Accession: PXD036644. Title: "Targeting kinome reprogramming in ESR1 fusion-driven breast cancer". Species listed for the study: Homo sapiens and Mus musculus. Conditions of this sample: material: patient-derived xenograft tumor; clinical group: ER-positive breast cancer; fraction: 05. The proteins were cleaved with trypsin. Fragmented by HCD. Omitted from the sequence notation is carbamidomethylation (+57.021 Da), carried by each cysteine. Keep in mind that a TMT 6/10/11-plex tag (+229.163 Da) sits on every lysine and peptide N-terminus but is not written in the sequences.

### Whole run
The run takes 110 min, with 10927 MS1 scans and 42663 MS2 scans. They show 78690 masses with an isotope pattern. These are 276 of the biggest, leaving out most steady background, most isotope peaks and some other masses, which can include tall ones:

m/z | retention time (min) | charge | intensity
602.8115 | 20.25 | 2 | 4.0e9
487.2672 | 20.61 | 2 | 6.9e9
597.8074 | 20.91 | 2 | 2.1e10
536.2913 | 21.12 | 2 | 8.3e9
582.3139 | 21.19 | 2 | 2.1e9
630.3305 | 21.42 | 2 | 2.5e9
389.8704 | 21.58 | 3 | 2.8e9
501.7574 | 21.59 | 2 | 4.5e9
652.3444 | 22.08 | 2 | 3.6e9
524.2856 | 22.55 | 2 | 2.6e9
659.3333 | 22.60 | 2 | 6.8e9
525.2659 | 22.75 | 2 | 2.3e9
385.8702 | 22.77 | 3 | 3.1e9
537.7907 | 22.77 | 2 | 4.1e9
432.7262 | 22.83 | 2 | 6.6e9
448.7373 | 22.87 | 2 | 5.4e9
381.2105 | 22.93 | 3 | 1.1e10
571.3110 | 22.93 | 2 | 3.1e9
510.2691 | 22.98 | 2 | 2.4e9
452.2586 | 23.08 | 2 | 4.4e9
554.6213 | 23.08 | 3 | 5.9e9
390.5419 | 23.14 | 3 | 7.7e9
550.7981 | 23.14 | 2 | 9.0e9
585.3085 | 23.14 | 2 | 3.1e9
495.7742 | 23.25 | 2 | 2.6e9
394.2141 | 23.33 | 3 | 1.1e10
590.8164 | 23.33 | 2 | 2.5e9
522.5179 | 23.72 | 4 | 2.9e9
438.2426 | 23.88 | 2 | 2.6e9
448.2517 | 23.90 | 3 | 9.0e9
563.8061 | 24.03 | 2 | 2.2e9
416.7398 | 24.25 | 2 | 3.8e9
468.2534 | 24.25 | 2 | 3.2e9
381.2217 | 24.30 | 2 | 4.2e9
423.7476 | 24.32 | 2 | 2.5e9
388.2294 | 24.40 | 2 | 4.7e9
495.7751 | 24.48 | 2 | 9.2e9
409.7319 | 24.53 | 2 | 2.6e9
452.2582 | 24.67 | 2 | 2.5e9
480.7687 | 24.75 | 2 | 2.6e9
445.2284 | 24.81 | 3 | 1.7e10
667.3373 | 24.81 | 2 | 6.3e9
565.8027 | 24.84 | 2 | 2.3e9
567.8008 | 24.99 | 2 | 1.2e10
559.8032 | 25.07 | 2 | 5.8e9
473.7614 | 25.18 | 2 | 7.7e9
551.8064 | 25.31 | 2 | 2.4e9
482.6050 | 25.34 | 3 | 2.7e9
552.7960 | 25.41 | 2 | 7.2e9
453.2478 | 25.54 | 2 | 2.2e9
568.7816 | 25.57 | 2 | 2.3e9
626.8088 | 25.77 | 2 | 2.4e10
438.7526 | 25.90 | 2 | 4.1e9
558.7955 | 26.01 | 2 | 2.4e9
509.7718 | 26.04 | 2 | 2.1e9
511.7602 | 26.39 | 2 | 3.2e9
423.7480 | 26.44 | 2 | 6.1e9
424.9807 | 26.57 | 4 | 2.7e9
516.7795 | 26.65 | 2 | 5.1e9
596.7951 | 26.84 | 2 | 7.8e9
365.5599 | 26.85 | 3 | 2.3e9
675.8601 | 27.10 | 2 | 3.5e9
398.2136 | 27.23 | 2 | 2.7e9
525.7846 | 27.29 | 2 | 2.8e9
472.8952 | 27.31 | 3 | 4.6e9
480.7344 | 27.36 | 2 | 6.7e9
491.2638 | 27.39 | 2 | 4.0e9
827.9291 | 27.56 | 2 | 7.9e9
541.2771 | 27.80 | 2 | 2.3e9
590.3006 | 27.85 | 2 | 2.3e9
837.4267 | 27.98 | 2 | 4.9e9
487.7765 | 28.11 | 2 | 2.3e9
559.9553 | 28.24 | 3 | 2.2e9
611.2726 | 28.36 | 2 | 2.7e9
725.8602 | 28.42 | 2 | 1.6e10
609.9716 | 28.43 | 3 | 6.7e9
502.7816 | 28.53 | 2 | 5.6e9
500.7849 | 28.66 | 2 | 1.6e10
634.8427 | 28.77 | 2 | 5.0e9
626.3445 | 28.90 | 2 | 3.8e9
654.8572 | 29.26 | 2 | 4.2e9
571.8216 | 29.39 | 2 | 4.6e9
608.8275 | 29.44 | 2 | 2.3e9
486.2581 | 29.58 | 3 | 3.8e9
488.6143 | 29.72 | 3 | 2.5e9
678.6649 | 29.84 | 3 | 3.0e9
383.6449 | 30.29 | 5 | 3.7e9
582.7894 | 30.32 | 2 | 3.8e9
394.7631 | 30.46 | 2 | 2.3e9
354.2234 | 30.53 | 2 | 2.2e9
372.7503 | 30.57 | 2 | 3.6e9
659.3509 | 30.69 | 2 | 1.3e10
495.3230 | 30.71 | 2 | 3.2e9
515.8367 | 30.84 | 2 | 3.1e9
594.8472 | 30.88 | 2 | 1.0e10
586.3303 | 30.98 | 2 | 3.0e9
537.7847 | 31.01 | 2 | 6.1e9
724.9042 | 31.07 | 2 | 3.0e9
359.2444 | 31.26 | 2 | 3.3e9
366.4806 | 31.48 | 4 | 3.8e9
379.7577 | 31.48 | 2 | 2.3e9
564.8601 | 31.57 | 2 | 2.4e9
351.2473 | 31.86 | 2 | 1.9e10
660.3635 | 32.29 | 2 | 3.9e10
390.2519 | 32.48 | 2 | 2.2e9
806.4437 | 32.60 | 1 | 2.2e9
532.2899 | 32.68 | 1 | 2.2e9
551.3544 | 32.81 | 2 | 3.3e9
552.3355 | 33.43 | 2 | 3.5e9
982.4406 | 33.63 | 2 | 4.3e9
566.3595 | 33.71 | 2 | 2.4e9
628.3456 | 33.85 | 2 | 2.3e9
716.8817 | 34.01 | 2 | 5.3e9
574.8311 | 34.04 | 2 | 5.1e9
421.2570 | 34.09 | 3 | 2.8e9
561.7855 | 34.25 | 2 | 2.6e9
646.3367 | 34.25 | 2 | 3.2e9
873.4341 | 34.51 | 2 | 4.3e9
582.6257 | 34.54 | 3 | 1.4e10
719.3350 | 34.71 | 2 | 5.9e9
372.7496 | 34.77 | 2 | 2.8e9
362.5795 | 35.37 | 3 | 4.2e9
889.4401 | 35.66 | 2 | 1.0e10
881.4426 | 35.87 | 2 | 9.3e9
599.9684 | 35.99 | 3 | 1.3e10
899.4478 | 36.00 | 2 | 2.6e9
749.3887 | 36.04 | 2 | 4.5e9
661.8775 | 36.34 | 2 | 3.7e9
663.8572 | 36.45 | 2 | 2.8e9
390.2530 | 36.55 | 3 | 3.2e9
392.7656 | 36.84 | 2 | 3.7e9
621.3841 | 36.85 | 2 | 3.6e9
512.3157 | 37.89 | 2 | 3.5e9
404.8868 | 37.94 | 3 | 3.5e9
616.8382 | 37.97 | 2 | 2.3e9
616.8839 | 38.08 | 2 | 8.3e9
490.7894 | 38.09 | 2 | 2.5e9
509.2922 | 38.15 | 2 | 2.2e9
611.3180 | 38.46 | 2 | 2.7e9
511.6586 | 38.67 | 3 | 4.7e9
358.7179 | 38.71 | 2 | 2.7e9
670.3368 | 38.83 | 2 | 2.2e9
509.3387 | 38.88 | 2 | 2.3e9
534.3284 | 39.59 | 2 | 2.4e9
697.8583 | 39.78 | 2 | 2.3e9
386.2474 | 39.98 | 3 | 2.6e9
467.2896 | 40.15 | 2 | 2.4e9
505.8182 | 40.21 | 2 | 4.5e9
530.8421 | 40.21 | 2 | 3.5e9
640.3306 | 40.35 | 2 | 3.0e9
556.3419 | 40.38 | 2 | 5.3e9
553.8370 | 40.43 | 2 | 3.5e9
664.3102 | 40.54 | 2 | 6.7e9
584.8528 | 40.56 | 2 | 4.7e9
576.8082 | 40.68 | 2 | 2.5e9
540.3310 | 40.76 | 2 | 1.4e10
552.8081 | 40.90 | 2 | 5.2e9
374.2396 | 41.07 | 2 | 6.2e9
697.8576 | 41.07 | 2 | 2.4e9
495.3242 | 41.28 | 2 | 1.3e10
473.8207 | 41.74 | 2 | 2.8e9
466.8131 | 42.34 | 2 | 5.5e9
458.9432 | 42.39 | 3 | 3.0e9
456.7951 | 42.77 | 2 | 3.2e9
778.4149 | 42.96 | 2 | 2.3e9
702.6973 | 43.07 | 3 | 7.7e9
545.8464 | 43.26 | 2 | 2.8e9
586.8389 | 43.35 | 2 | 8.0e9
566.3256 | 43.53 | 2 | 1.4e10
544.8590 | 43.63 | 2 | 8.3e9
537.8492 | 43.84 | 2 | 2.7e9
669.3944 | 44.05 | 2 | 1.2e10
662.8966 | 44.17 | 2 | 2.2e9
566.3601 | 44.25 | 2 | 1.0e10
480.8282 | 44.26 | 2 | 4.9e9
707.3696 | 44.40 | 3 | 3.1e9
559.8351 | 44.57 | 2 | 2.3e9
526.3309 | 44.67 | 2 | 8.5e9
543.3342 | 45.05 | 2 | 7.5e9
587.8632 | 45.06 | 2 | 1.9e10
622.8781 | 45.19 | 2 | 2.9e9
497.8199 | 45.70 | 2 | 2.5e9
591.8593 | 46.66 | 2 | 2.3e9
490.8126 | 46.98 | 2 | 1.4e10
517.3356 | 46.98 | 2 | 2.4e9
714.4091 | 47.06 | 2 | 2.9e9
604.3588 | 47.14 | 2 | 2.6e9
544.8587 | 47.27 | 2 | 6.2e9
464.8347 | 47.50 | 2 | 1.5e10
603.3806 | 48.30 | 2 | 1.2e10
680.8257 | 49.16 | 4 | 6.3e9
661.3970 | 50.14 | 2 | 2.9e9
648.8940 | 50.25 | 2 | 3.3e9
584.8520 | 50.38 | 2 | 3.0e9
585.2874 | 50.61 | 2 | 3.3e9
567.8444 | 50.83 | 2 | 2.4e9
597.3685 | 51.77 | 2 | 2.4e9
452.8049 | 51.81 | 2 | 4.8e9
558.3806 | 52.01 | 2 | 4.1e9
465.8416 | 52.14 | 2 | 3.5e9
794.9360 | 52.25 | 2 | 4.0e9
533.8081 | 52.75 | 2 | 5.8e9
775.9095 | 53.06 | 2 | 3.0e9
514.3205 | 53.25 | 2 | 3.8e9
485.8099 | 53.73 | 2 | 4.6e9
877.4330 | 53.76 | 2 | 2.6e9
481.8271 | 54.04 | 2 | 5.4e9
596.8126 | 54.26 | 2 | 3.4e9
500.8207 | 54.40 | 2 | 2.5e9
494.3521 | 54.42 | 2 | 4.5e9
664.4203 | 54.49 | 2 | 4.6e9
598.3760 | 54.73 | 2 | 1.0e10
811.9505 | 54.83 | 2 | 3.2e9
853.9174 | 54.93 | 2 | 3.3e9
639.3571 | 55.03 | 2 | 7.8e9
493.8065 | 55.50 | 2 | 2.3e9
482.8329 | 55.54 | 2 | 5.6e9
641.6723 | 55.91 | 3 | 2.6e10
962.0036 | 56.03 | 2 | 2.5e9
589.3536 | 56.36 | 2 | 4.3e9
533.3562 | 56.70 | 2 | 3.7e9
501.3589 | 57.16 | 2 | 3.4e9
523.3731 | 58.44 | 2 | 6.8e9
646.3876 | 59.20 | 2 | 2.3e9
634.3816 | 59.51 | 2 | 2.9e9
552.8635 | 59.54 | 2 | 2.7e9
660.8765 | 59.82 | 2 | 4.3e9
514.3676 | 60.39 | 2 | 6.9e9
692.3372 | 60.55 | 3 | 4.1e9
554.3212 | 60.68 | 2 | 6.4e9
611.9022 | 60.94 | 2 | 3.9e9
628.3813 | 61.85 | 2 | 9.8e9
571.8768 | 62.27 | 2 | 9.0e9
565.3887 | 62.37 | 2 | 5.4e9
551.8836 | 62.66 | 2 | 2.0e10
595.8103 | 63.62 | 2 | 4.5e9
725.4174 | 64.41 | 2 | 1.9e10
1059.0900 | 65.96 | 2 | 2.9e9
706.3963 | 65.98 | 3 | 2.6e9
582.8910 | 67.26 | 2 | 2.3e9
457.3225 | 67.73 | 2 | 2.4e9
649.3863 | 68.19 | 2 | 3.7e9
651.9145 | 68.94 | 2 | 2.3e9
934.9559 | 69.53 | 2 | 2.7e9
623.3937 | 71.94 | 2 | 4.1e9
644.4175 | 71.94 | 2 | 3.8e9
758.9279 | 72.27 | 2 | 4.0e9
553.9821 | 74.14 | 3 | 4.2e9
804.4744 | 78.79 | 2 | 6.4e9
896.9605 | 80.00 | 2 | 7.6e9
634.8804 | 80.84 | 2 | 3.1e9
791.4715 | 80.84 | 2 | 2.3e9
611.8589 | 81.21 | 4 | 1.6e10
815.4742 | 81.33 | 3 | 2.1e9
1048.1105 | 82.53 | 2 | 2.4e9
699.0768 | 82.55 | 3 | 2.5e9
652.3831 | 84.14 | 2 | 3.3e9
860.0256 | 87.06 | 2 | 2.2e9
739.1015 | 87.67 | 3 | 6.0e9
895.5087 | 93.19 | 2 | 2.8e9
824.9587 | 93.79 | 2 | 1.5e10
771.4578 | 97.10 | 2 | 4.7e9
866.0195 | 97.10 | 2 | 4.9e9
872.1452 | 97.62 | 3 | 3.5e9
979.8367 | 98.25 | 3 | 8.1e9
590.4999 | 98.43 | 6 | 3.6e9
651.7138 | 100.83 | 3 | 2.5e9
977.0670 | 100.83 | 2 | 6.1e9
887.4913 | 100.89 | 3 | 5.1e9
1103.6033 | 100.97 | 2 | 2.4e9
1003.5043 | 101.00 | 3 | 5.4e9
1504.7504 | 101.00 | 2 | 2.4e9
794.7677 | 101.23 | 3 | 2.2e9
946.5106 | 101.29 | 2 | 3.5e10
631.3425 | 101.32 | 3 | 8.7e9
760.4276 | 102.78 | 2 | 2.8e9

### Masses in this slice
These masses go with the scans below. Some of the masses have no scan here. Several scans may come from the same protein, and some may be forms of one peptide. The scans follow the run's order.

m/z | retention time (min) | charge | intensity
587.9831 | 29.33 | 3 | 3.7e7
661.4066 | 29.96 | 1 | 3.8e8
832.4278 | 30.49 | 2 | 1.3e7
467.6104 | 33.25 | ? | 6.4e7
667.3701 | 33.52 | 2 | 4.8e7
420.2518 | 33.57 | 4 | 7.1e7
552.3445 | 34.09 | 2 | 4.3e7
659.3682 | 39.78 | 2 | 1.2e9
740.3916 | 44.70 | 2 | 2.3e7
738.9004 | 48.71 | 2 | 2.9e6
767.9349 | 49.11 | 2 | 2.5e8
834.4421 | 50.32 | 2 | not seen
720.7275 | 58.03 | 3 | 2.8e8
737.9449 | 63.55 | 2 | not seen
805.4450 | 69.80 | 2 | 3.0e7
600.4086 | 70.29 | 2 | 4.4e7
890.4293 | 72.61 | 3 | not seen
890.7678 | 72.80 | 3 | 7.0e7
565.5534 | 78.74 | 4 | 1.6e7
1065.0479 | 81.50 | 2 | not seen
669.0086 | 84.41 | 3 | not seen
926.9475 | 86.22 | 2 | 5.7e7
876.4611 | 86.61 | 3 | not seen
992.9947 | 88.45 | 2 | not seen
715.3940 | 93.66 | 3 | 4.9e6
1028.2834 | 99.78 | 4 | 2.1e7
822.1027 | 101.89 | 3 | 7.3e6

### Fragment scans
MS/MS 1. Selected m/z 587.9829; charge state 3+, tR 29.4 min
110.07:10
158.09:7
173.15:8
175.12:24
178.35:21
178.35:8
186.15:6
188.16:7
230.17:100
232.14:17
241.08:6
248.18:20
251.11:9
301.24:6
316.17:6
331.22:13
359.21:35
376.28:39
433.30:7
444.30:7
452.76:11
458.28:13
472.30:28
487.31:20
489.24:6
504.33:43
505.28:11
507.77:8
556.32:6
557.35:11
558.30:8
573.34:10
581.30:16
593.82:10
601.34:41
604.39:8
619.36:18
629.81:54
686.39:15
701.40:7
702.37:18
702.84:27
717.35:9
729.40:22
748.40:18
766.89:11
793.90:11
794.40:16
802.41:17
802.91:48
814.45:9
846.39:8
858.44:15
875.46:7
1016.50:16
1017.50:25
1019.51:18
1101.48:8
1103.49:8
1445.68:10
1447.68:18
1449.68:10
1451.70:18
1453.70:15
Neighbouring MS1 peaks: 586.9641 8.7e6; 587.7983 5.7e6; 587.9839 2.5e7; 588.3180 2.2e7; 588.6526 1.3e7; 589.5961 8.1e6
Top candidate: ELEQEREDQK - 0.99
Ions assigned: 376.28 y1, 504.33 y2, 619.36 y3, 748.40 y4, 452.76 y5^2, 581.30 y7^2, 702.37 y9^2, 359.21 b1, 472.30 b2, 601.34 b3, 729.40 b4, 858.44 b5, 507.77 b6^2, 629.81 b8^2, 487.31 y2-NH3, 331.22 a1, 444.30 a2, 573.34 a3, 701.40 a4, 230.17 intact tag
Looks chimeric with: VEVEQEGR/2 at m/z 587.81, with 175.12 y1, 232.14 y2, 458.28 b2, 489.24 y4, 557.35 b3, 686.39 b4, 717.35 y6, 814.45 b5, 846.39 y7

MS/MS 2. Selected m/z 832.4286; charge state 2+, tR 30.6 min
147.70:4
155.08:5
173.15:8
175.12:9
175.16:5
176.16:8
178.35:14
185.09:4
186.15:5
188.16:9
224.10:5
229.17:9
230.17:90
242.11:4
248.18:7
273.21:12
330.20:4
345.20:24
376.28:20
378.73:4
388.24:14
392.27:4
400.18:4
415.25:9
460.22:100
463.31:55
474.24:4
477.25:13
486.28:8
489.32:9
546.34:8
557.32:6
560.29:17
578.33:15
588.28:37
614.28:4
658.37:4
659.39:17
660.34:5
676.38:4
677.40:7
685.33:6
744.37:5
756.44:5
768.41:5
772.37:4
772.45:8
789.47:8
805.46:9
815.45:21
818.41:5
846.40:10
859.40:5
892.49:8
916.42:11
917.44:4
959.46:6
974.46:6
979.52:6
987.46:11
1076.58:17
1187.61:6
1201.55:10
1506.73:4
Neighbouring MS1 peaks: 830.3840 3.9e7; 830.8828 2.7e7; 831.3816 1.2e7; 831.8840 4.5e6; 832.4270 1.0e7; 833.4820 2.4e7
Top candidate: DDQPSSGAVDSK - 0.99
Ions assigned: 376.28 y1, 463.31 y2, 578.33 y3, 677.40 y4, 805.46 y6, 892.49 y7, 979.52 y8, 1076.58 y9, 660.34 y11^2, 345.20 b1, 460.22 b2, 588.28 b3, 685.33 b4, 772.37 b5, 859.40 b6, 916.42 b7, 987.46 b8, 1201.55 b10, 659.39 y4-H2O, 1187.61 y10-NH3, 560.29 a3, 744.37 a5, 959.46 a8, 185.09 internal-PS, 400.18 internal-QPSS, 230.17 intact tag

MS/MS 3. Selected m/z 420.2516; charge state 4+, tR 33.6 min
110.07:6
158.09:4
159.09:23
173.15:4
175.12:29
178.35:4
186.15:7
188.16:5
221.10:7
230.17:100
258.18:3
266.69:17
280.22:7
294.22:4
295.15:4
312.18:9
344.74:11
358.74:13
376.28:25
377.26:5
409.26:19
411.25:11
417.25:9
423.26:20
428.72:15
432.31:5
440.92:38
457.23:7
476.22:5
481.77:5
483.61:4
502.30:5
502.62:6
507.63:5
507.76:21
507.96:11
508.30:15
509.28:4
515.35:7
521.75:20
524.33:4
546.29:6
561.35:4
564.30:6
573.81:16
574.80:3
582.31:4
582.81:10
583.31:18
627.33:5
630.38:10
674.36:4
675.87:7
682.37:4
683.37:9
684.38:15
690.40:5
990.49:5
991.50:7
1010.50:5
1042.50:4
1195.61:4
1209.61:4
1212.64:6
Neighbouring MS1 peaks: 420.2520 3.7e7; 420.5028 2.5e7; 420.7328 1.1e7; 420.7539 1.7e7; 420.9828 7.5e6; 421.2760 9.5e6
Top candidate: KEEWDRK - 0.99
Ions assigned: 376.28 y1, 266.69 y2^2, 417.25 y4^2, 481.77 y5^2, 546.29 y6^2, 294.22 b1^2, 358.74 b2^2, 423.26 b3^2, 573.81 b5^2, 515.35 y2-NH3, 258.18 y2-NH3^2, 630.38 y3-NH3, 159.09 imm(W), 230.17 intact tag

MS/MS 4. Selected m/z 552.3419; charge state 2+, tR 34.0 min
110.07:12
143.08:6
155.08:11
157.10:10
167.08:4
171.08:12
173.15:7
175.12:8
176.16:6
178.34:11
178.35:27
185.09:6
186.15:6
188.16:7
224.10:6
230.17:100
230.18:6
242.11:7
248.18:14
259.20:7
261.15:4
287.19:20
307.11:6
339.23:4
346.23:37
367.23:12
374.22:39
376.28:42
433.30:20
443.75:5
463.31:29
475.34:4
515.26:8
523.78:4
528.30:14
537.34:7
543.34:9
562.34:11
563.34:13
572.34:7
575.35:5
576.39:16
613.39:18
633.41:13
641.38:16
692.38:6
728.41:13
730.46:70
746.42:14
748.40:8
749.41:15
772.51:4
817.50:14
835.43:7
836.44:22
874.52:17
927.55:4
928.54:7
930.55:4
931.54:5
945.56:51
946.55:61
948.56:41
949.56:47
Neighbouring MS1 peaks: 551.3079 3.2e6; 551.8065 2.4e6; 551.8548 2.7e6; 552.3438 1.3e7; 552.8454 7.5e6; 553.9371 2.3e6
Top candidate: GSPGLSK - 0.99
Ions assigned: 376.28 y1, 463.31 y2, 576.39 y3, 633.41 y4, 730.46 y5, 817.50 y6, 287.19 b1, 374.22 b2, 528.30 b4, 641.38 b5, 728.41 b6, 259.20 a1, 346.23 a2, 613.39 a5, 543.34 prec-H2O^2, 224.10 internal-SPG-H2O, 242.11 internal-SPG, 230.17 intact tag

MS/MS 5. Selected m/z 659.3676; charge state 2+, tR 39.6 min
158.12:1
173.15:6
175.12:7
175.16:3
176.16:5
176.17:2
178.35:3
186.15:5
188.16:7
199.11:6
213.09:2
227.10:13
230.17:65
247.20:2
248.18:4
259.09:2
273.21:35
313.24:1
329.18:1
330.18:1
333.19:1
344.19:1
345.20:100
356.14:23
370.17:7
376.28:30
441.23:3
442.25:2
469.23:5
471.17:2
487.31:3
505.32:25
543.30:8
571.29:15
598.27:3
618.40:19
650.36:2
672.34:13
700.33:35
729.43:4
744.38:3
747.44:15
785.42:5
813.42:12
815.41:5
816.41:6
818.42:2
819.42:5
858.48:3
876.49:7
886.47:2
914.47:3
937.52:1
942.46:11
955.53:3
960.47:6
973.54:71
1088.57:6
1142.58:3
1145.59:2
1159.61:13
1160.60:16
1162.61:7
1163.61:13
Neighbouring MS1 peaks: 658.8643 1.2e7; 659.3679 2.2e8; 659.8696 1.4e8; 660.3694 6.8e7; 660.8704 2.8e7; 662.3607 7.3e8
Top candidate: DPEEIEK - 0.90 / DPEELEK - 0.10
Mass alone cannot separate the I and L versions.
Ions assigned for the leading candidate: 376.28 y1, 505.32 y2, 618.40 y3, 747.44 y4, 876.49 y5, 973.54 y6, 345.20 b1, 442.25 b2, 571.29 b3, 700.33 b4, 813.42 b5, 942.46 b6, 487.31 y2-H2O, 729.43 y4-H2O, 858.48 y5-H2O, 955.53 y6-H2O, 543.30 a3, 672.34 a4, 785.42 a5, 914.47 a6, 650.36 prec-H2O^2, 199.11 internal-PE-CO, 227.10 internal-PE, 259.09 internal-EE, 356.14 internal-PEE, 469.23 internal-PEEI, 598.27 internal-PEEIE, 230.17 intact tag

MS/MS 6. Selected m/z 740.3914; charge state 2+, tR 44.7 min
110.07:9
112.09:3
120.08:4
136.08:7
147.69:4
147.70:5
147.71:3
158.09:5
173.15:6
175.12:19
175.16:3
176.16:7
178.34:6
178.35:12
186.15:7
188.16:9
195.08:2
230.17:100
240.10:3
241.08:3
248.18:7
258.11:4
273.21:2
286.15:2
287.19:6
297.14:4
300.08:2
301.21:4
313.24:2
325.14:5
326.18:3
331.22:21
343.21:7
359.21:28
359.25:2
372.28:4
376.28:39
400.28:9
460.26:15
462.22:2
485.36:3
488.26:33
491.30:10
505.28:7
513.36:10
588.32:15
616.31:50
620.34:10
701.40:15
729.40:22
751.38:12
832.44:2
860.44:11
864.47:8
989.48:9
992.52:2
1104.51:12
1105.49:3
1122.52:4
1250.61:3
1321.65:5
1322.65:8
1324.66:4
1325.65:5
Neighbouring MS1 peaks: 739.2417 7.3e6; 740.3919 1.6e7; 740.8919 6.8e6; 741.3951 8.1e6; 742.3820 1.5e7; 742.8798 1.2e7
Top candidate: EEQLMEDK - 0.99
Ions assigned: 376.28 y1, 491.30 y2, 620.34 y3, 751.38 y4, 864.47 y5, 992.52 y6, 359.21 b1, 488.26 b2, 616.31 b3, 729.40 b4, 860.44 b5, 989.48 b6, 1104.51 b7, 359.25 y1-NH3, 331.22 a1, 460.26 a2, 588.32 a3, 701.40 a4, 832.44 a5, 240.10 internal-EQ-H2O, 258.11 internal-EQ, 230.17 intact tag

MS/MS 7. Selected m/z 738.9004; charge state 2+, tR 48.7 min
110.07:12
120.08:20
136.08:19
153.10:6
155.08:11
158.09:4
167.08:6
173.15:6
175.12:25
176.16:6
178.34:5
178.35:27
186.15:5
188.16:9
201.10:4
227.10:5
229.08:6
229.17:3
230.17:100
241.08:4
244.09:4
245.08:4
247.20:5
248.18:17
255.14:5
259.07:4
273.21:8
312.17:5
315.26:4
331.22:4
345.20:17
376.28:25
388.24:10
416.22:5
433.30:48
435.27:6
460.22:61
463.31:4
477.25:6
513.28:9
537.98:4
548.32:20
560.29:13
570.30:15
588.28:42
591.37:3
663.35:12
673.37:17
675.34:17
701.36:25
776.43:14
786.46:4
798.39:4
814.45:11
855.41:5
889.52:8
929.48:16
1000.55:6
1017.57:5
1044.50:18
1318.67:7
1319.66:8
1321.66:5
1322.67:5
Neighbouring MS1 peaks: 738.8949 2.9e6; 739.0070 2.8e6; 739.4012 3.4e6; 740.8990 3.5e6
Top candidate: DDQLLDDGK - 0.99
Ions assigned: 376.28 y1, 433.30 y2, 548.32 y3, 663.35 y4, 776.43 y5, 889.52 y6, 1017.57 y7, 345.20 b1, 460.22 b2, 588.28 b3, 701.36 b4, 814.45 b5, 929.48 b6, 1044.50 b7, 1000.55 y7-NH3, 560.29 a3, 673.37 a4, 786.46 a5, 244.09 internal-DQ, 230.17 intact tag

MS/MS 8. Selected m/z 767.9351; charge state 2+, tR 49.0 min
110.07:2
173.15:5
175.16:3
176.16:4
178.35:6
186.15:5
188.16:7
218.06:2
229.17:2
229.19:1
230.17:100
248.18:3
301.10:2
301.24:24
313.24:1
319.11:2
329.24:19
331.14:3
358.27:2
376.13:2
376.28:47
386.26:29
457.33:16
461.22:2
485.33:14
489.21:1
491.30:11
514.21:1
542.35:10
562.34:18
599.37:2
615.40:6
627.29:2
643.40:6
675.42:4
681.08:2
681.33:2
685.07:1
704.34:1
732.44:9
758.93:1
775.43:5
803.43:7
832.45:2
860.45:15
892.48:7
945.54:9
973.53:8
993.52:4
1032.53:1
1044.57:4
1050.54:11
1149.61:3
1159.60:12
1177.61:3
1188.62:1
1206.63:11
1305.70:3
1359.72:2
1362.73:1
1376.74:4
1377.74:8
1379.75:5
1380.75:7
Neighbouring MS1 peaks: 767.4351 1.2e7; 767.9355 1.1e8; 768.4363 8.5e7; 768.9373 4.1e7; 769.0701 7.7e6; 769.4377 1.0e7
Top candidate: VGVGTCGIADK - 0.99
Ions assigned: 376.28 y1, 491.30 y2, 562.34 y3, 675.42 y4, 732.44 y5, 892.48 y6, 993.52 y7, 1050.54 y8, 1149.61 y9, 1206.63 y10, 329.24 b1, 386.26 b2, 485.33 b3, 542.35 b4, 643.40 b5, 803.43 b6, 860.45 b7, 973.53 b8, 1044.57 b9, 1159.60 b10, 1032.53 y8-H2O, 1188.62 y10-H2O, 301.24 a1, 358.27 a2, 457.33 a3, 615.40 a5, 775.43 a6, 832.45 a7, 945.54 a8, 758.93 prec-H2O^2, 218.06 internal-CG, 301.10 internal-GTC-H2O, 319.11 internal-GTC, 331.14 internal-CGI, 376.13 internal-GTCG, 230.17 intact tag

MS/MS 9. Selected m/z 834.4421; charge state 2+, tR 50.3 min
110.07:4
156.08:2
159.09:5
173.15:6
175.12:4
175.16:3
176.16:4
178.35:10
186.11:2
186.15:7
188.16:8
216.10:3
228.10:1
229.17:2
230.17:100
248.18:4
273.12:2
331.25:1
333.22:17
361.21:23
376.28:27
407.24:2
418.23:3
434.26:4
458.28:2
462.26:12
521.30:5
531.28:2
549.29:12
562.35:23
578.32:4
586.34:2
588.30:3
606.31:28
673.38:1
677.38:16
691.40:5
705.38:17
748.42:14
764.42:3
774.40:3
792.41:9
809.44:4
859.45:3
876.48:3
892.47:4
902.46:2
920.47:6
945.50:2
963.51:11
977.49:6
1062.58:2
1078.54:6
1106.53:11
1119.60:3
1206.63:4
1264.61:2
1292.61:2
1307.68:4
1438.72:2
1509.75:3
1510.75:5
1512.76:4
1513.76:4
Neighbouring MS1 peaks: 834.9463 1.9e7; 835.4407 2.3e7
Top candidate: MTSGVSQGEWK - 0.99
Ions assigned: 376.28 y1, 562.35 y2, 691.40 y3, 748.42 y4, 876.48 y5, 963.51 y6, 1062.58 y7, 1119.60 y8, 1206.63 y9, 1307.68 y10, 361.21 b1, 462.26 b2, 549.29 b3, 606.31 b4, 705.38 b5, 792.41 b6, 920.47 b7, 977.49 b8, 1106.53 b9, 1292.61 b10, 673.38 y3-H2O, 859.45 y5-NH3, 945.50 y6-H2O, 531.28 b3-H2O, 588.30 b4-H2O, 774.40 b6-H2O, 902.46 b7-H2O, 333.22 a1, 434.26 a2, 521.30 a3, 578.32 a4, 677.38 a5, 764.42 a6, 892.47 a7, 1078.54 a9, 1264.61 a10, 216.10 internal-SQ, 273.12 internal-SQG, 159.09 imm(W), 230.17 intact tag

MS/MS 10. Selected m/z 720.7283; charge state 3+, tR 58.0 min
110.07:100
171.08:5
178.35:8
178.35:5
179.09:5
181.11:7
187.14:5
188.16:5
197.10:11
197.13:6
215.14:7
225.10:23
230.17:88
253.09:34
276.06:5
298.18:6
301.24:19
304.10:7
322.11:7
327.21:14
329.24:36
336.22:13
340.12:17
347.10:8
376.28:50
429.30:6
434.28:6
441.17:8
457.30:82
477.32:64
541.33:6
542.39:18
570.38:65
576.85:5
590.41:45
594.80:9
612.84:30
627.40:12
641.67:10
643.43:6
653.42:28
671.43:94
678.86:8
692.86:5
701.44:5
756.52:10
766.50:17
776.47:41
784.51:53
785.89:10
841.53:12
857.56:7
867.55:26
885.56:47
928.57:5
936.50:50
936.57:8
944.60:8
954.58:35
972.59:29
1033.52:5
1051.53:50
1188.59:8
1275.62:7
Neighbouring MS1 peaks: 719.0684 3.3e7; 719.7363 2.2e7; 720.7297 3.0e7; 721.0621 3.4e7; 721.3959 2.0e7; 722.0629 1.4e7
Top candidate: VQITLTSHDCGELTK - 0.99
Ions assigned: 376.28 y1, 477.32 y2, 590.41 y3, 776.47 y5, 936.50 y6, 1051.53 y7, 1188.59 y8, 594.80 y8^2, 1275.62 y9, 329.24 b1, 457.30 b2, 570.38 b3, 671.43 b4, 784.51 b5, 885.56 b6, 972.59 b7, 612.84 b9^2, 692.86 b10^2, 785.89 b12^2, 701.44 y4-H2O, 1033.52 y7-H2O, 653.42 b4-H2O, 766.50 b5-H2O, 867.55 b6-H2O, 954.58 b7-H2O, 301.24 a1, 429.30 a2, 542.39 a3, 643.43 a4, 756.52 a5, 857.56 a6, 944.60 a7, 187.14 internal-IT-CO, 197.10 internal-SH-CO, 197.13 internal-IT-H2O, 215.14 internal-IT, 225.10 internal-SH, 253.09 internal-HD, 276.06 internal-DC, 322.11 internal-SHD-H2O, 340.12 internal-SHD, 347.10 internal-CGE, 441.17 internal-TSHD, 110.07 imm(H), 230.17 intact tag

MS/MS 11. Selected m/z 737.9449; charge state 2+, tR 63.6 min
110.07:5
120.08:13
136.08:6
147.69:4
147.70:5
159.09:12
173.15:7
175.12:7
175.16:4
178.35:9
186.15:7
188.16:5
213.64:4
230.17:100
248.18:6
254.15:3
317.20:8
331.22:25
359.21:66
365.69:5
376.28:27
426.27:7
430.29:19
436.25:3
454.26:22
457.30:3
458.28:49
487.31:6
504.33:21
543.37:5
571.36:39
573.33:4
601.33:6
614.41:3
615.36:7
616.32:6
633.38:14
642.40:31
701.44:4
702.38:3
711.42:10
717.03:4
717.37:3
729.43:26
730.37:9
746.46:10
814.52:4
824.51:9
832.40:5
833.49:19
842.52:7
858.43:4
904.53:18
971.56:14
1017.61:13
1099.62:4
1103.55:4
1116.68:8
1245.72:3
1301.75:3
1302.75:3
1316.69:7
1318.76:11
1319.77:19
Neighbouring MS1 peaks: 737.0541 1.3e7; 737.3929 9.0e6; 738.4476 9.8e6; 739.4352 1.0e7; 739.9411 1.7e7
Top candidate: EVLASLEQK - 0.99
Ions assigned: 376.28 y1, 504.33 y2, 633.38 y3, 746.46 y4, 833.49 y5, 904.53 y6, 1017.61 y7, 1116.68 y8, 359.21 b1, 458.28 b2, 571.36 b3, 642.40 b4, 729.43 b5, 842.52 b6, 971.56 b7, 1099.62 b8, 487.31 y2-NH3, 615.36 y3-H2O, 711.42 b5-H2O, 824.51 b6-H2O, 331.22 a1, 430.29 a2, 543.37 a3, 614.41 a4, 701.44 a5, 814.52 a6, 230.17 intact tag

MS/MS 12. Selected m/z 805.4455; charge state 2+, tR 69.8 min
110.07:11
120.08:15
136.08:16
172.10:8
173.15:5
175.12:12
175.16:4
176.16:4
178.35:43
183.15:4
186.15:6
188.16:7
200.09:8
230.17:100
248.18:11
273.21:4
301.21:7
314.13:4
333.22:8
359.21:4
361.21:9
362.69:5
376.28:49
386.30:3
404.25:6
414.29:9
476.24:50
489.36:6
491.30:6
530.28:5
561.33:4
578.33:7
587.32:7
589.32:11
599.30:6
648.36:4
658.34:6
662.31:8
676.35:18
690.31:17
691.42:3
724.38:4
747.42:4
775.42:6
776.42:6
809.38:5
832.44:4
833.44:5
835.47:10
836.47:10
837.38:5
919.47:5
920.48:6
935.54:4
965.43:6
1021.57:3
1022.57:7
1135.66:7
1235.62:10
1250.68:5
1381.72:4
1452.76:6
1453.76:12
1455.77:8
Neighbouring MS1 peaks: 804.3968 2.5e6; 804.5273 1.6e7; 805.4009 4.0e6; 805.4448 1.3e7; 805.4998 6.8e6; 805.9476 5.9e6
Top candidate: MDLSVGSLSDK - 0.99
Ions assigned: 376.28 y1, 491.30 y2, 578.33 y3, 691.42 y4, 835.47 y6, 1021.57 y8, 361.21 b1, 476.24 b2, 589.32 b3, 676.35 b4, 775.42 b5, 832.44 b6, 919.47 b7, 658.34 b4-H2O, 333.22 a1, 561.33 a3, 648.36 a4, 747.42 a5, 230.17 intact tag, 776.42 b5 iso1, 836.47 y6 iso1

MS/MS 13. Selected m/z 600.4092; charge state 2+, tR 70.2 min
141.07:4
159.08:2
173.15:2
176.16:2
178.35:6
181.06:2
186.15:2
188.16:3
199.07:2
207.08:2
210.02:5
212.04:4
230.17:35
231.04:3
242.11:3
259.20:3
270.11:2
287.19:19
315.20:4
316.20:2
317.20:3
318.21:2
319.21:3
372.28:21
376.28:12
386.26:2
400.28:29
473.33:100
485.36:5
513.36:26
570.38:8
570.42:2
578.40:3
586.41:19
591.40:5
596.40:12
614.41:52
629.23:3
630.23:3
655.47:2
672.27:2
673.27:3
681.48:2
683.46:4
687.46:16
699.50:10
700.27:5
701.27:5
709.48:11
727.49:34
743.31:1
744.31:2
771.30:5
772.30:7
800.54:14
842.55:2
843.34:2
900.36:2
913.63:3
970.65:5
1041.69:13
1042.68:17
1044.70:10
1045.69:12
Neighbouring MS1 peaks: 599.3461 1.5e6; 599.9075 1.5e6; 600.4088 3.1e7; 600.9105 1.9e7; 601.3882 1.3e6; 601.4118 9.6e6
Top candidate: GILTLPK - 0.99
Ions assigned: 376.28 y1, 473.33 y2, 586.41 y3, 687.46 y4, 800.54 y5, 913.63 y6, 287.19 b1, 400.28 b2, 513.36 b3, 614.41 b4, 727.49 b5, 596.40 b4-H2O, 709.48 b5-H2O, 259.20 a1, 372.28 a2, 485.36 a3, 699.50 a5, 591.40 prec-H2O^2, 230.17 intact tag

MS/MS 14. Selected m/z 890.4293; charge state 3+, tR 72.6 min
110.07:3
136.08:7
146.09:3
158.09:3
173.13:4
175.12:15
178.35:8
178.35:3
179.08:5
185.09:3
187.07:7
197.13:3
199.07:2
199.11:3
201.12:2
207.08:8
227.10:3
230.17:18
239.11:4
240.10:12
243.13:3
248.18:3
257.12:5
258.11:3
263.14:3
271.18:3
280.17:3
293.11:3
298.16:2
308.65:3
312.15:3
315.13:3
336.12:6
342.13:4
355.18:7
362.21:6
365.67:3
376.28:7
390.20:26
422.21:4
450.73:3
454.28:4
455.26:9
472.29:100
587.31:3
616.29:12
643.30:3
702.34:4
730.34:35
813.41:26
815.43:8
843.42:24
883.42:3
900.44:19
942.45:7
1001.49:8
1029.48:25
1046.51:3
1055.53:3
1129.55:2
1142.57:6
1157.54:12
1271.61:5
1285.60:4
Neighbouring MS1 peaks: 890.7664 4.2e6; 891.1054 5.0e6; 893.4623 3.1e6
Top candidate: CPENLGEQQLESLEPEDPSLR - 0.90
Ions assigned: 175.12 y1, 472.29 y4, 587.31 y5, 813.41 y7, 942.45 y8, 1055.53 y9, 1142.57 y10, 1271.61 y11, 390.20 b1, 616.29 b3, 730.34 b4, 843.42 b5, 900.44 b6, 1029.48 b7, 1157.54 b8, 1285.60 b9, 158.09 y1-NH3, 271.18 y2-NH3, 454.28 y4-H2O, 455.26 y4-NH3, 883.42 b6-NH3, 362.21 a1, 702.34 a4, 815.43 a5, 1001.49 a7, 1129.55 a8, 173.13 internal-SL-CO, 185.09 internal-PS, 187.07 internal-GE, 199.11 internal-PE-CO, 201.12 internal-SL, 227.10 internal-PE, 240.10 internal-EQ-H2O, 243.13 internal-LE, 257.12 internal-QQ, 258.11 internal-EQ, 315.13 internal-GEQ, 342.13 internal-PED, 230.17 intact tag

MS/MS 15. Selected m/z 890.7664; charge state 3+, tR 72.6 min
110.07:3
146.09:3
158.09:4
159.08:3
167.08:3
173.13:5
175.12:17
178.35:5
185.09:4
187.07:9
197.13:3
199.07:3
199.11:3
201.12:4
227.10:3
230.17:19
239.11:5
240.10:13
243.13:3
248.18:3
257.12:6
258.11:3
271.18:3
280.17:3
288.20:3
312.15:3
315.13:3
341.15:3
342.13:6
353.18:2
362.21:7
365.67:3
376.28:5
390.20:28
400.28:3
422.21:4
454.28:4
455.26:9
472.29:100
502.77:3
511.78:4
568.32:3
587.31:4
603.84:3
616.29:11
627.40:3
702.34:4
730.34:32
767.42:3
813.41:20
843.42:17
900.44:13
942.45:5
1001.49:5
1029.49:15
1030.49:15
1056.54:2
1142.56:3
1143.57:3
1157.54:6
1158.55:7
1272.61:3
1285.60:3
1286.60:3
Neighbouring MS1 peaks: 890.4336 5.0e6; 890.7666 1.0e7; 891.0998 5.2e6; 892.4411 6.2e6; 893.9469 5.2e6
Top candidate: CPENLGEQQLESLEPEDPSLR isolated at M+1 - 0.98
Ions assigned: 175.12 y1, 288.20 y2, 472.29 y4, 587.31 y5, 813.41 y7, 942.45 y8, 1142.56 y10, 390.20 b1, 616.29 b3, 730.34 b4, 843.42 b5, 900.44 b6, 1029.49 b7, 1157.54 b8, 1285.60 b9, 158.09 y1-NH3, 271.18 y2-NH3, 454.28 y4-H2O, 455.26 y4-NH3, 362.21 a1, 702.34 a4, 1001.49 a7, 159.08 internal-GE-CO, 167.08 internal-PS-H2O, 173.13 internal-SL-CO, 185.09 internal-PS, 187.07 internal-GE, 199.11 internal-PE-CO, 201.12 internal-SL, 227.10 internal-PE, 240.10 internal-EQ-H2O, 243.13 internal-LE, 257.12 internal-QQ, 258.11 internal-EQ, 315.13 internal-GEQ, 341.15 internal-PEN, 342.13 internal-PED, 230.17 intact tag, 1030.49 b7 iso1, 1143.57 y10 iso1, 1158.55 b8 iso1, 1286.60 b9 iso1

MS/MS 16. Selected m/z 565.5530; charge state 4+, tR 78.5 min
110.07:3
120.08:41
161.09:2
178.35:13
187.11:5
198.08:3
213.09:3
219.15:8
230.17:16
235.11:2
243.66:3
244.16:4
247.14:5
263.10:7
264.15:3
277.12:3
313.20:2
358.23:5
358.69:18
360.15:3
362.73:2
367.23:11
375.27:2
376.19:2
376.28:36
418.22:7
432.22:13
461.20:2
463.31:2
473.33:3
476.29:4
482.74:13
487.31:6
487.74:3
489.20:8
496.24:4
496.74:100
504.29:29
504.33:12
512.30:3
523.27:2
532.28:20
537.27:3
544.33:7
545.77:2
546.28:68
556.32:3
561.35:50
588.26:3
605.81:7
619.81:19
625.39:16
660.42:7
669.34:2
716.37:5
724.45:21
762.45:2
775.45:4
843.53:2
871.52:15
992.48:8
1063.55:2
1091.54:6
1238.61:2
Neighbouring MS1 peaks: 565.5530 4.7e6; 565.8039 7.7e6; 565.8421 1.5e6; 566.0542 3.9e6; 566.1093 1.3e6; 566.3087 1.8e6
Top candidate: HHPDFEVFVFDVGQK - 0.99
Ions assigned: 376.28 y1, 504.33 y2, 561.35 y3, 660.42 y4, 775.45 y5, 367.23 b1, 504.29 b2, 716.37 b4, 358.69 b4^2, 432.22 b5^2, 992.48 b6, 496.74 b6^2, 1091.54 b7, 546.28 b7^2, 1238.61 b8, 619.81 b8^2, 669.34 b9^2, 487.31 y2-NH3, 244.16 y2-NH3^2, 544.33 y3-NH3, 487.74 b6-H2O^2, 537.27 b7-H2O^2, 476.29 a2, 1063.55 a7, 213.09 internal-PD, 219.15 internal-VF-CO, 235.11 internal-DF-CO, 247.14 internal-VF, 263.10 internal-DF, 277.12 internal-FE, 360.15 internal-PDF, 376.19 internal-FEV, 489.20 internal-PDFE, 588.26 internal-PDFEV, 110.07 imm(H), 120.08 imm(F), 230.17 intact tag

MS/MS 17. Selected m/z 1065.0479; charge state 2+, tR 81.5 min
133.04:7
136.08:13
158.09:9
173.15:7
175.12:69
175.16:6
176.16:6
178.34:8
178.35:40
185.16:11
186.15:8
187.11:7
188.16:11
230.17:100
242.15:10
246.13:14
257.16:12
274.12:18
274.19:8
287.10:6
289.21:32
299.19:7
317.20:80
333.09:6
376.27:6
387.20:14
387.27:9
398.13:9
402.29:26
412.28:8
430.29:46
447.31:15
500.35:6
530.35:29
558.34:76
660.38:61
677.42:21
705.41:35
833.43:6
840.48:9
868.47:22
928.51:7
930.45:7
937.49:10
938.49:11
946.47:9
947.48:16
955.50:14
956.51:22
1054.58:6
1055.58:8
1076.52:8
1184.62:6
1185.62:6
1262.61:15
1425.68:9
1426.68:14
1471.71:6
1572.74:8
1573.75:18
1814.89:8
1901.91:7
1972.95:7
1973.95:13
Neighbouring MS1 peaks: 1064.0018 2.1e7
Top candidate: SLQFYSVENGDCLLVR - 0.99
Ions assigned: 175.12 y1, 274.19 y2, 387.27 y3, 500.35 y4, 660.38 y5, 946.47 y8, 317.20 b1, 430.29 b2, 558.34 b3, 705.41 b4, 868.47 b5, 955.50 b6, 1054.58 b7, 158.09 y1-NH3, 257.16 y2-NH3, 412.28 b2-H2O, 937.49 b6-H2O, 289.21 a1, 402.29 a2, 530.35 a3, 677.42 a4, 840.48 a5, 187.11 internal-SV, 242.15 internal-LQ, 246.13 internal-CL-CO, 274.12 internal-CL, 287.10 internal-NGD, 333.09 internal-GDC, 387.20 internal-CLL, 133.04 imm(C(cam)), 136.08 imm(Y), 230.17 intact tag, 938.49 b6-H2O iso1, 1055.58 b7 iso1

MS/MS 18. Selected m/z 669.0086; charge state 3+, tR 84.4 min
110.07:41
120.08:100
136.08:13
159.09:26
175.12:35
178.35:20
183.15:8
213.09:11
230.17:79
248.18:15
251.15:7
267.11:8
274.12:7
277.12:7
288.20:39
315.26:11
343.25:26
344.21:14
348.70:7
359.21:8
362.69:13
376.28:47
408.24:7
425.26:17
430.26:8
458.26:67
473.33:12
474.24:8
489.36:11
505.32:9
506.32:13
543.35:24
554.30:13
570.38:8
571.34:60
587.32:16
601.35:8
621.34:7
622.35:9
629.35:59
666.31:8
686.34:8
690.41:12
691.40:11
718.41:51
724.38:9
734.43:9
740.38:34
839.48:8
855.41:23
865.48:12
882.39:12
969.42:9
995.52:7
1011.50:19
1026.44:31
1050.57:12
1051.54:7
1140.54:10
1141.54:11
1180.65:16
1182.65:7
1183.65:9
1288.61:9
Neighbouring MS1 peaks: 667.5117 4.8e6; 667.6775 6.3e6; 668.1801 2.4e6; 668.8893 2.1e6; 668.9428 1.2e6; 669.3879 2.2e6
Top candidate: NNLFFEGVDWEHIR - 0.99
Ions assigned: 175.12 y1, 288.20 y2, 425.26 y3, 554.30 y4, 740.38 y5, 855.41 y6, 1011.50 y8, 1140.54 y9, 344.21 b1, 458.26 b2, 571.34 b3, 718.41 b4, 865.48 b5, 1051.54 b7, 408.24 y3-NH3, 430.26 a2, 543.35 a3, 690.41 a4, 251.15 internal-HI, 267.11 internal-EH, 277.12 internal-FE, 110.07 imm(H), 120.08 imm(F), 159.09 imm(W), 230.17 intact tag, 1141.54 y9 iso1

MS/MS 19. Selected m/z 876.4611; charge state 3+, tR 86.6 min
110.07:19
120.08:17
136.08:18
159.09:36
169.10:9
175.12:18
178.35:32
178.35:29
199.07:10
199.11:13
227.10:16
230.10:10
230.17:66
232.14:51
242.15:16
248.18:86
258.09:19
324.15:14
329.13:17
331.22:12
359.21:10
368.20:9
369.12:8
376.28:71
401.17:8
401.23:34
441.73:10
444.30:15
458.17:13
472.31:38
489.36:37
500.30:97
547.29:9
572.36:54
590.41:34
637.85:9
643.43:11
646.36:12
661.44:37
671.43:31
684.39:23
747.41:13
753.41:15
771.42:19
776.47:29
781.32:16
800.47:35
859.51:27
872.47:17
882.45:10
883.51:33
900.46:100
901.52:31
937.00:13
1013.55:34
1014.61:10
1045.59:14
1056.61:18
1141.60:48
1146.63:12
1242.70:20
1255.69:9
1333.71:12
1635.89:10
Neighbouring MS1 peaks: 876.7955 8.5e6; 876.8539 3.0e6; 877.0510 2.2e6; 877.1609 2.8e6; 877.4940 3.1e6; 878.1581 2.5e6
Top candidate: GNVPSSELQIYTWM(ox)DATLK - 0.99
Ions assigned: 376.28 y1, 489.36 y2, 590.41 y3, 661.44 y4, 776.47 y5, 401.23 b2, 500.30 b3, 684.39 b5, 771.42 b6, 900.46 b7, 1013.55 b8, 1141.60 b9, 643.43 y4-H2O, 859.51 y6-CH4SO, 1045.59 y7-CH4SO, 1146.63 y8-CH4SO, 753.41 b6-H2O, 882.45 b7-H2O, 472.31 a3, 872.47 a7, 242.15 internal-LQ, 401.17 internal-PSSE, 136.08 imm(Y), 159.09 imm(W), 230.17 intact tag

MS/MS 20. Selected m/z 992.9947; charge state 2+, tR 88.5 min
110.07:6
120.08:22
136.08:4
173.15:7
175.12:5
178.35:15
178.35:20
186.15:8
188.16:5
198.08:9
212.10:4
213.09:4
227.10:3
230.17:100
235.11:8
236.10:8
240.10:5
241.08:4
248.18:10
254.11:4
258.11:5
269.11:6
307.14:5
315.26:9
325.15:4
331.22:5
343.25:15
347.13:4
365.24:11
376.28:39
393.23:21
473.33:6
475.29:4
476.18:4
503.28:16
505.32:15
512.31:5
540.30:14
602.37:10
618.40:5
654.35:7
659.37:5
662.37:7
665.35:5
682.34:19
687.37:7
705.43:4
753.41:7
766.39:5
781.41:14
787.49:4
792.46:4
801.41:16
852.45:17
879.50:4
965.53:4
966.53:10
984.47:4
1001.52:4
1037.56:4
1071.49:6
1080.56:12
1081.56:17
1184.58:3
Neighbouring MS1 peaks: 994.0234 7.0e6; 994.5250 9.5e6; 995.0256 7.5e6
Top candidate: YFFNLSSMTCEK - 0.99
Ions assigned: 376.28 y1, 505.32 y2, 665.35 y3, 766.39 y4, 984.47 y6, 1071.49 y7, 1184.58 y8, 393.23 b1, 540.30 b2, 687.37 b3, 801.41 b4, 1001.52 b6, 365.24 a1, 512.31 a2, 659.37 a3, 120.08 imm(F), 136.08 imm(Y), 230.17 intact tag

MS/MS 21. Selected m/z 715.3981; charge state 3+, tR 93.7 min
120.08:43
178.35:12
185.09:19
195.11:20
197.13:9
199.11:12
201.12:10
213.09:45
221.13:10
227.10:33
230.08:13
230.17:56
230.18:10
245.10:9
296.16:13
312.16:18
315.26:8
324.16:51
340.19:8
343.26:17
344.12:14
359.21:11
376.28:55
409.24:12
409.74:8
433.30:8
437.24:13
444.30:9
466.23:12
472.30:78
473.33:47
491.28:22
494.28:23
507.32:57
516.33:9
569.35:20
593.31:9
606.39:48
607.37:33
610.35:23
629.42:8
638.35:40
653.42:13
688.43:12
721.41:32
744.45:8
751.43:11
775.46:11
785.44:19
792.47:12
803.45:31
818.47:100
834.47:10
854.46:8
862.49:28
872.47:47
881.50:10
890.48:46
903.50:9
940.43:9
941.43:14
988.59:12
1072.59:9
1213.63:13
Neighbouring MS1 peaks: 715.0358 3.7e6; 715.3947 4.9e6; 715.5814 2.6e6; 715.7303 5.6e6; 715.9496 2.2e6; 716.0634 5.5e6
Top candidate: IEPFSSPPELPDVMK - 0.90
Ions assigned: 376.28 y1, 507.32 y2, 606.39 y3, 721.41 y4, 818.47 y5, 409.74 y5^2, 343.26 b1, 472.30 b2, 569.35 b3, 803.45 b5, 890.48 b6, 1213.63 b9, 785.44 b5-H2O, 872.47 b6-H2O, 315.26 a1, 444.30 a2, 775.46 a5, 862.49 a6, 1072.59 prec^2, 185.09 internal-SP, 195.11 internal-PP, 199.11 internal-EP-CO, 213.09 internal-PD, 227.10 internal-EP, 312.16 internal-PDV, 324.16 internal-PPE, 340.19 internal-PEL, 437.24 internal-PPEL, 120.08 imm(F), 230.17 intact tag

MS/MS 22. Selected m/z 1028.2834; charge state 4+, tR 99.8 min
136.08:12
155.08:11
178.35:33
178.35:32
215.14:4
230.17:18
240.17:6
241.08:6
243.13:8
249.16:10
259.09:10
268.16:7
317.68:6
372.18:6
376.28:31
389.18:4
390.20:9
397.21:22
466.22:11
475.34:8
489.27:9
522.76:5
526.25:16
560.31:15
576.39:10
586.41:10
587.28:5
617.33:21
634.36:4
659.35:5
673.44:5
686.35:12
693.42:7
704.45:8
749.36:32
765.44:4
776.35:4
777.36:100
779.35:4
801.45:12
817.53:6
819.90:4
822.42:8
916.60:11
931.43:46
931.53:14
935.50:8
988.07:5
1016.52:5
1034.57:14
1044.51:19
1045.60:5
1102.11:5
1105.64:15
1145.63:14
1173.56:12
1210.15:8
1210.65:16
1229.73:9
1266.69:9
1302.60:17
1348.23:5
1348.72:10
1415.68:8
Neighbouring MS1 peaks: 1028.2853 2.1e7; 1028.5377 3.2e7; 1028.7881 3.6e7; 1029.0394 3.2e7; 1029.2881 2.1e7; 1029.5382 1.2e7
Top candidate: CVAGCPGLEELYLESNNIFISERPTDVLQTVK - 0.99
Ions assigned: 376.28 y1, 475.34 y2, 576.39 y3, 704.45 y4, 817.53 y5, 916.60 y6, 1229.73 y9, 693.42 y10^2, 801.45 y12^2, 931.53 y14^2, 988.07 y15^2, 1102.11 y17^2, 1145.63 y18^2, 1210.15 y19^2, 1266.69 y20^2, 1348.23 y21^2, 390.20 b1, 489.27 b2, 560.31 b3, 617.33 b4, 777.36 b5, 931.43 b7, 1044.51 b8, 1173.56 b9, 1302.60 b10, 1415.68 b11, 749.36 a5, 1016.52 a8, 155.08 internal-PG, 215.14 internal-LE-CO, 241.08 internal-EE-H2O, 243.13 internal-LE, 259.09 internal-EE, 268.16 internal-PGL, 372.18 internal-LEE, 397.21 internal-PGLE, 526.25 internal-PGLEE, 136.08 imm(Y), 230.17 intact tag, 1210.65 y19^2 iso1, 1348.72 y21^2 iso1
Looks chimeric with: ESVNYLVSQQNM(ox)LLIPTSFSPLK/3 at m/z 1028.23, with 586.41 y3, 659.35 b4, 673.44 y4, 822.42 b5, 935.50 b6, 1034.57 b7, 1105.64 y8

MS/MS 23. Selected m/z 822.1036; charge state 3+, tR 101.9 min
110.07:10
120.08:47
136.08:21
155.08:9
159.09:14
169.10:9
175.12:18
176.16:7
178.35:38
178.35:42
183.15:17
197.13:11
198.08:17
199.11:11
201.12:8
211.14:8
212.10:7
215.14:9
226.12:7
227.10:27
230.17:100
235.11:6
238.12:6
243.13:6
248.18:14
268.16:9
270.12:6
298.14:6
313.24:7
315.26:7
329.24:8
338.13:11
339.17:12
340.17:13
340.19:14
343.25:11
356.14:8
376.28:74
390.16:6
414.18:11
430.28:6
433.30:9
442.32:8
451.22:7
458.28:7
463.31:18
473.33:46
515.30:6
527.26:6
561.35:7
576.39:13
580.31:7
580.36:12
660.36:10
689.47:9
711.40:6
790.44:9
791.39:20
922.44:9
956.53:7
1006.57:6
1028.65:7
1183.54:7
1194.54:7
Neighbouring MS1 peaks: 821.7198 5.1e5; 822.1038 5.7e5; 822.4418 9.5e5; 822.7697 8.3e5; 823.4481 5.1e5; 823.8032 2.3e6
Top candidate: not identified

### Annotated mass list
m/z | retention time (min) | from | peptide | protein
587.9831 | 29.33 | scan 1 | ELEQEREDQK | SMNDC1
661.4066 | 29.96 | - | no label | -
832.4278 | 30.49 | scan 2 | DDQPSSGAVDSK | Arhgap18
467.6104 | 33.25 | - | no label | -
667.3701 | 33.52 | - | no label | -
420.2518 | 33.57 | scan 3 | KEEWDRK | SSRP1
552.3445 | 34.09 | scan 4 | GSPGLSK | TC2N (or a close relative)
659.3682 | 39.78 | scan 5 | DPEEIEK | RPSA (or a close relative)
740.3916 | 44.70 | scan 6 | EEQLMEDK | TNRC6B
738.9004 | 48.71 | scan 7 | DDQLLDDGK | Elob
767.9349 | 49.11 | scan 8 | VGVGTCGIADK | SMNDC1
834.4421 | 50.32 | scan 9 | MTSGVSQGEWK | TNRC6B
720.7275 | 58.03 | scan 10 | VQITLTSHDCGELTK | PCBD2
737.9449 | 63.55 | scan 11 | EVLASLEQK | AFAP1L2
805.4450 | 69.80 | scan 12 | MDLSVGSLSDK | TNRC6B
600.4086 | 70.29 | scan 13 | GILTLPK | TC2N
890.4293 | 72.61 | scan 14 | CPENLGEQQLESLEPEDPSLR | AFAP1L2
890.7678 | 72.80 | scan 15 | CPENLGEQQLESLEPEDPSLR isolated at M+1 | AFAP1L2
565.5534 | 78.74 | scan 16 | HHPDFEVFVFDVGQK | CTBS
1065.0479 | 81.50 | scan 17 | SLQFYSVENGDCLLVR | TBCE
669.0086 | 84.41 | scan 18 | NNLFFEGVDWEHIR | Stk38
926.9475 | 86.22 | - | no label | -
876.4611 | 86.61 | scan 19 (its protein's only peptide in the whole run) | GNVPSSELQIYTWM(ox)DATLK | SAP18 (rests on one peptide)
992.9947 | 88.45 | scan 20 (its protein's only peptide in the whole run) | YFFNLSSMTCEK | TFPI2 (rests on one peptide)
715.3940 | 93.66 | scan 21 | IEPFSSPPELPDVMK | Elob
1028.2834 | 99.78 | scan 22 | CVAGCPGLEELYLESNNIFISERPTDVLQTVK | TBCE
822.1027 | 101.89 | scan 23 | no label | -

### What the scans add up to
- Scans 1 and 8: 2 peptides of Survival of motor neuron-related-splicing factor 30 (SMNDC1, O75940). These scans cover residues 166-175 and 209-219 of its 238 residues.
- Scans 4 and 13: 2 peptides of Tandem C2 domains nuclear protein (TC2N, Q8N9U0). These scans cover residues 167-173 and 266-272 of its 490 residues. 1 of the peptides could also come from a close relative.
- Scans 6, 9 and 12: 3 peptides of Trinucleotide repeat-containing gene 6B protein (TNRC6B, Q9UPQ9). These scans cover residues 9-16, 502-512 and 1083-1093 of its 1833 residues.
- Scans 7 and 21: 2 peptides of Elongin-B (Elob, P62869, Mus musculus). These scans cover residues 47-55 and 90-104 of its 118 residues.
- Scans 11, 14 and 15: 2 peptides of Actin filament-associated protein 1-like 2 (AFAP1L2, Q8N4X5). These scans cover residues 589-609 and 707-715 of its 818 residues.
- Scans 17 and 22: 2 peptides of Tubulin-specific chaperone E (TBCE, Q15813). These scans cover residues 224-255 and 511-526 of its 527 residues.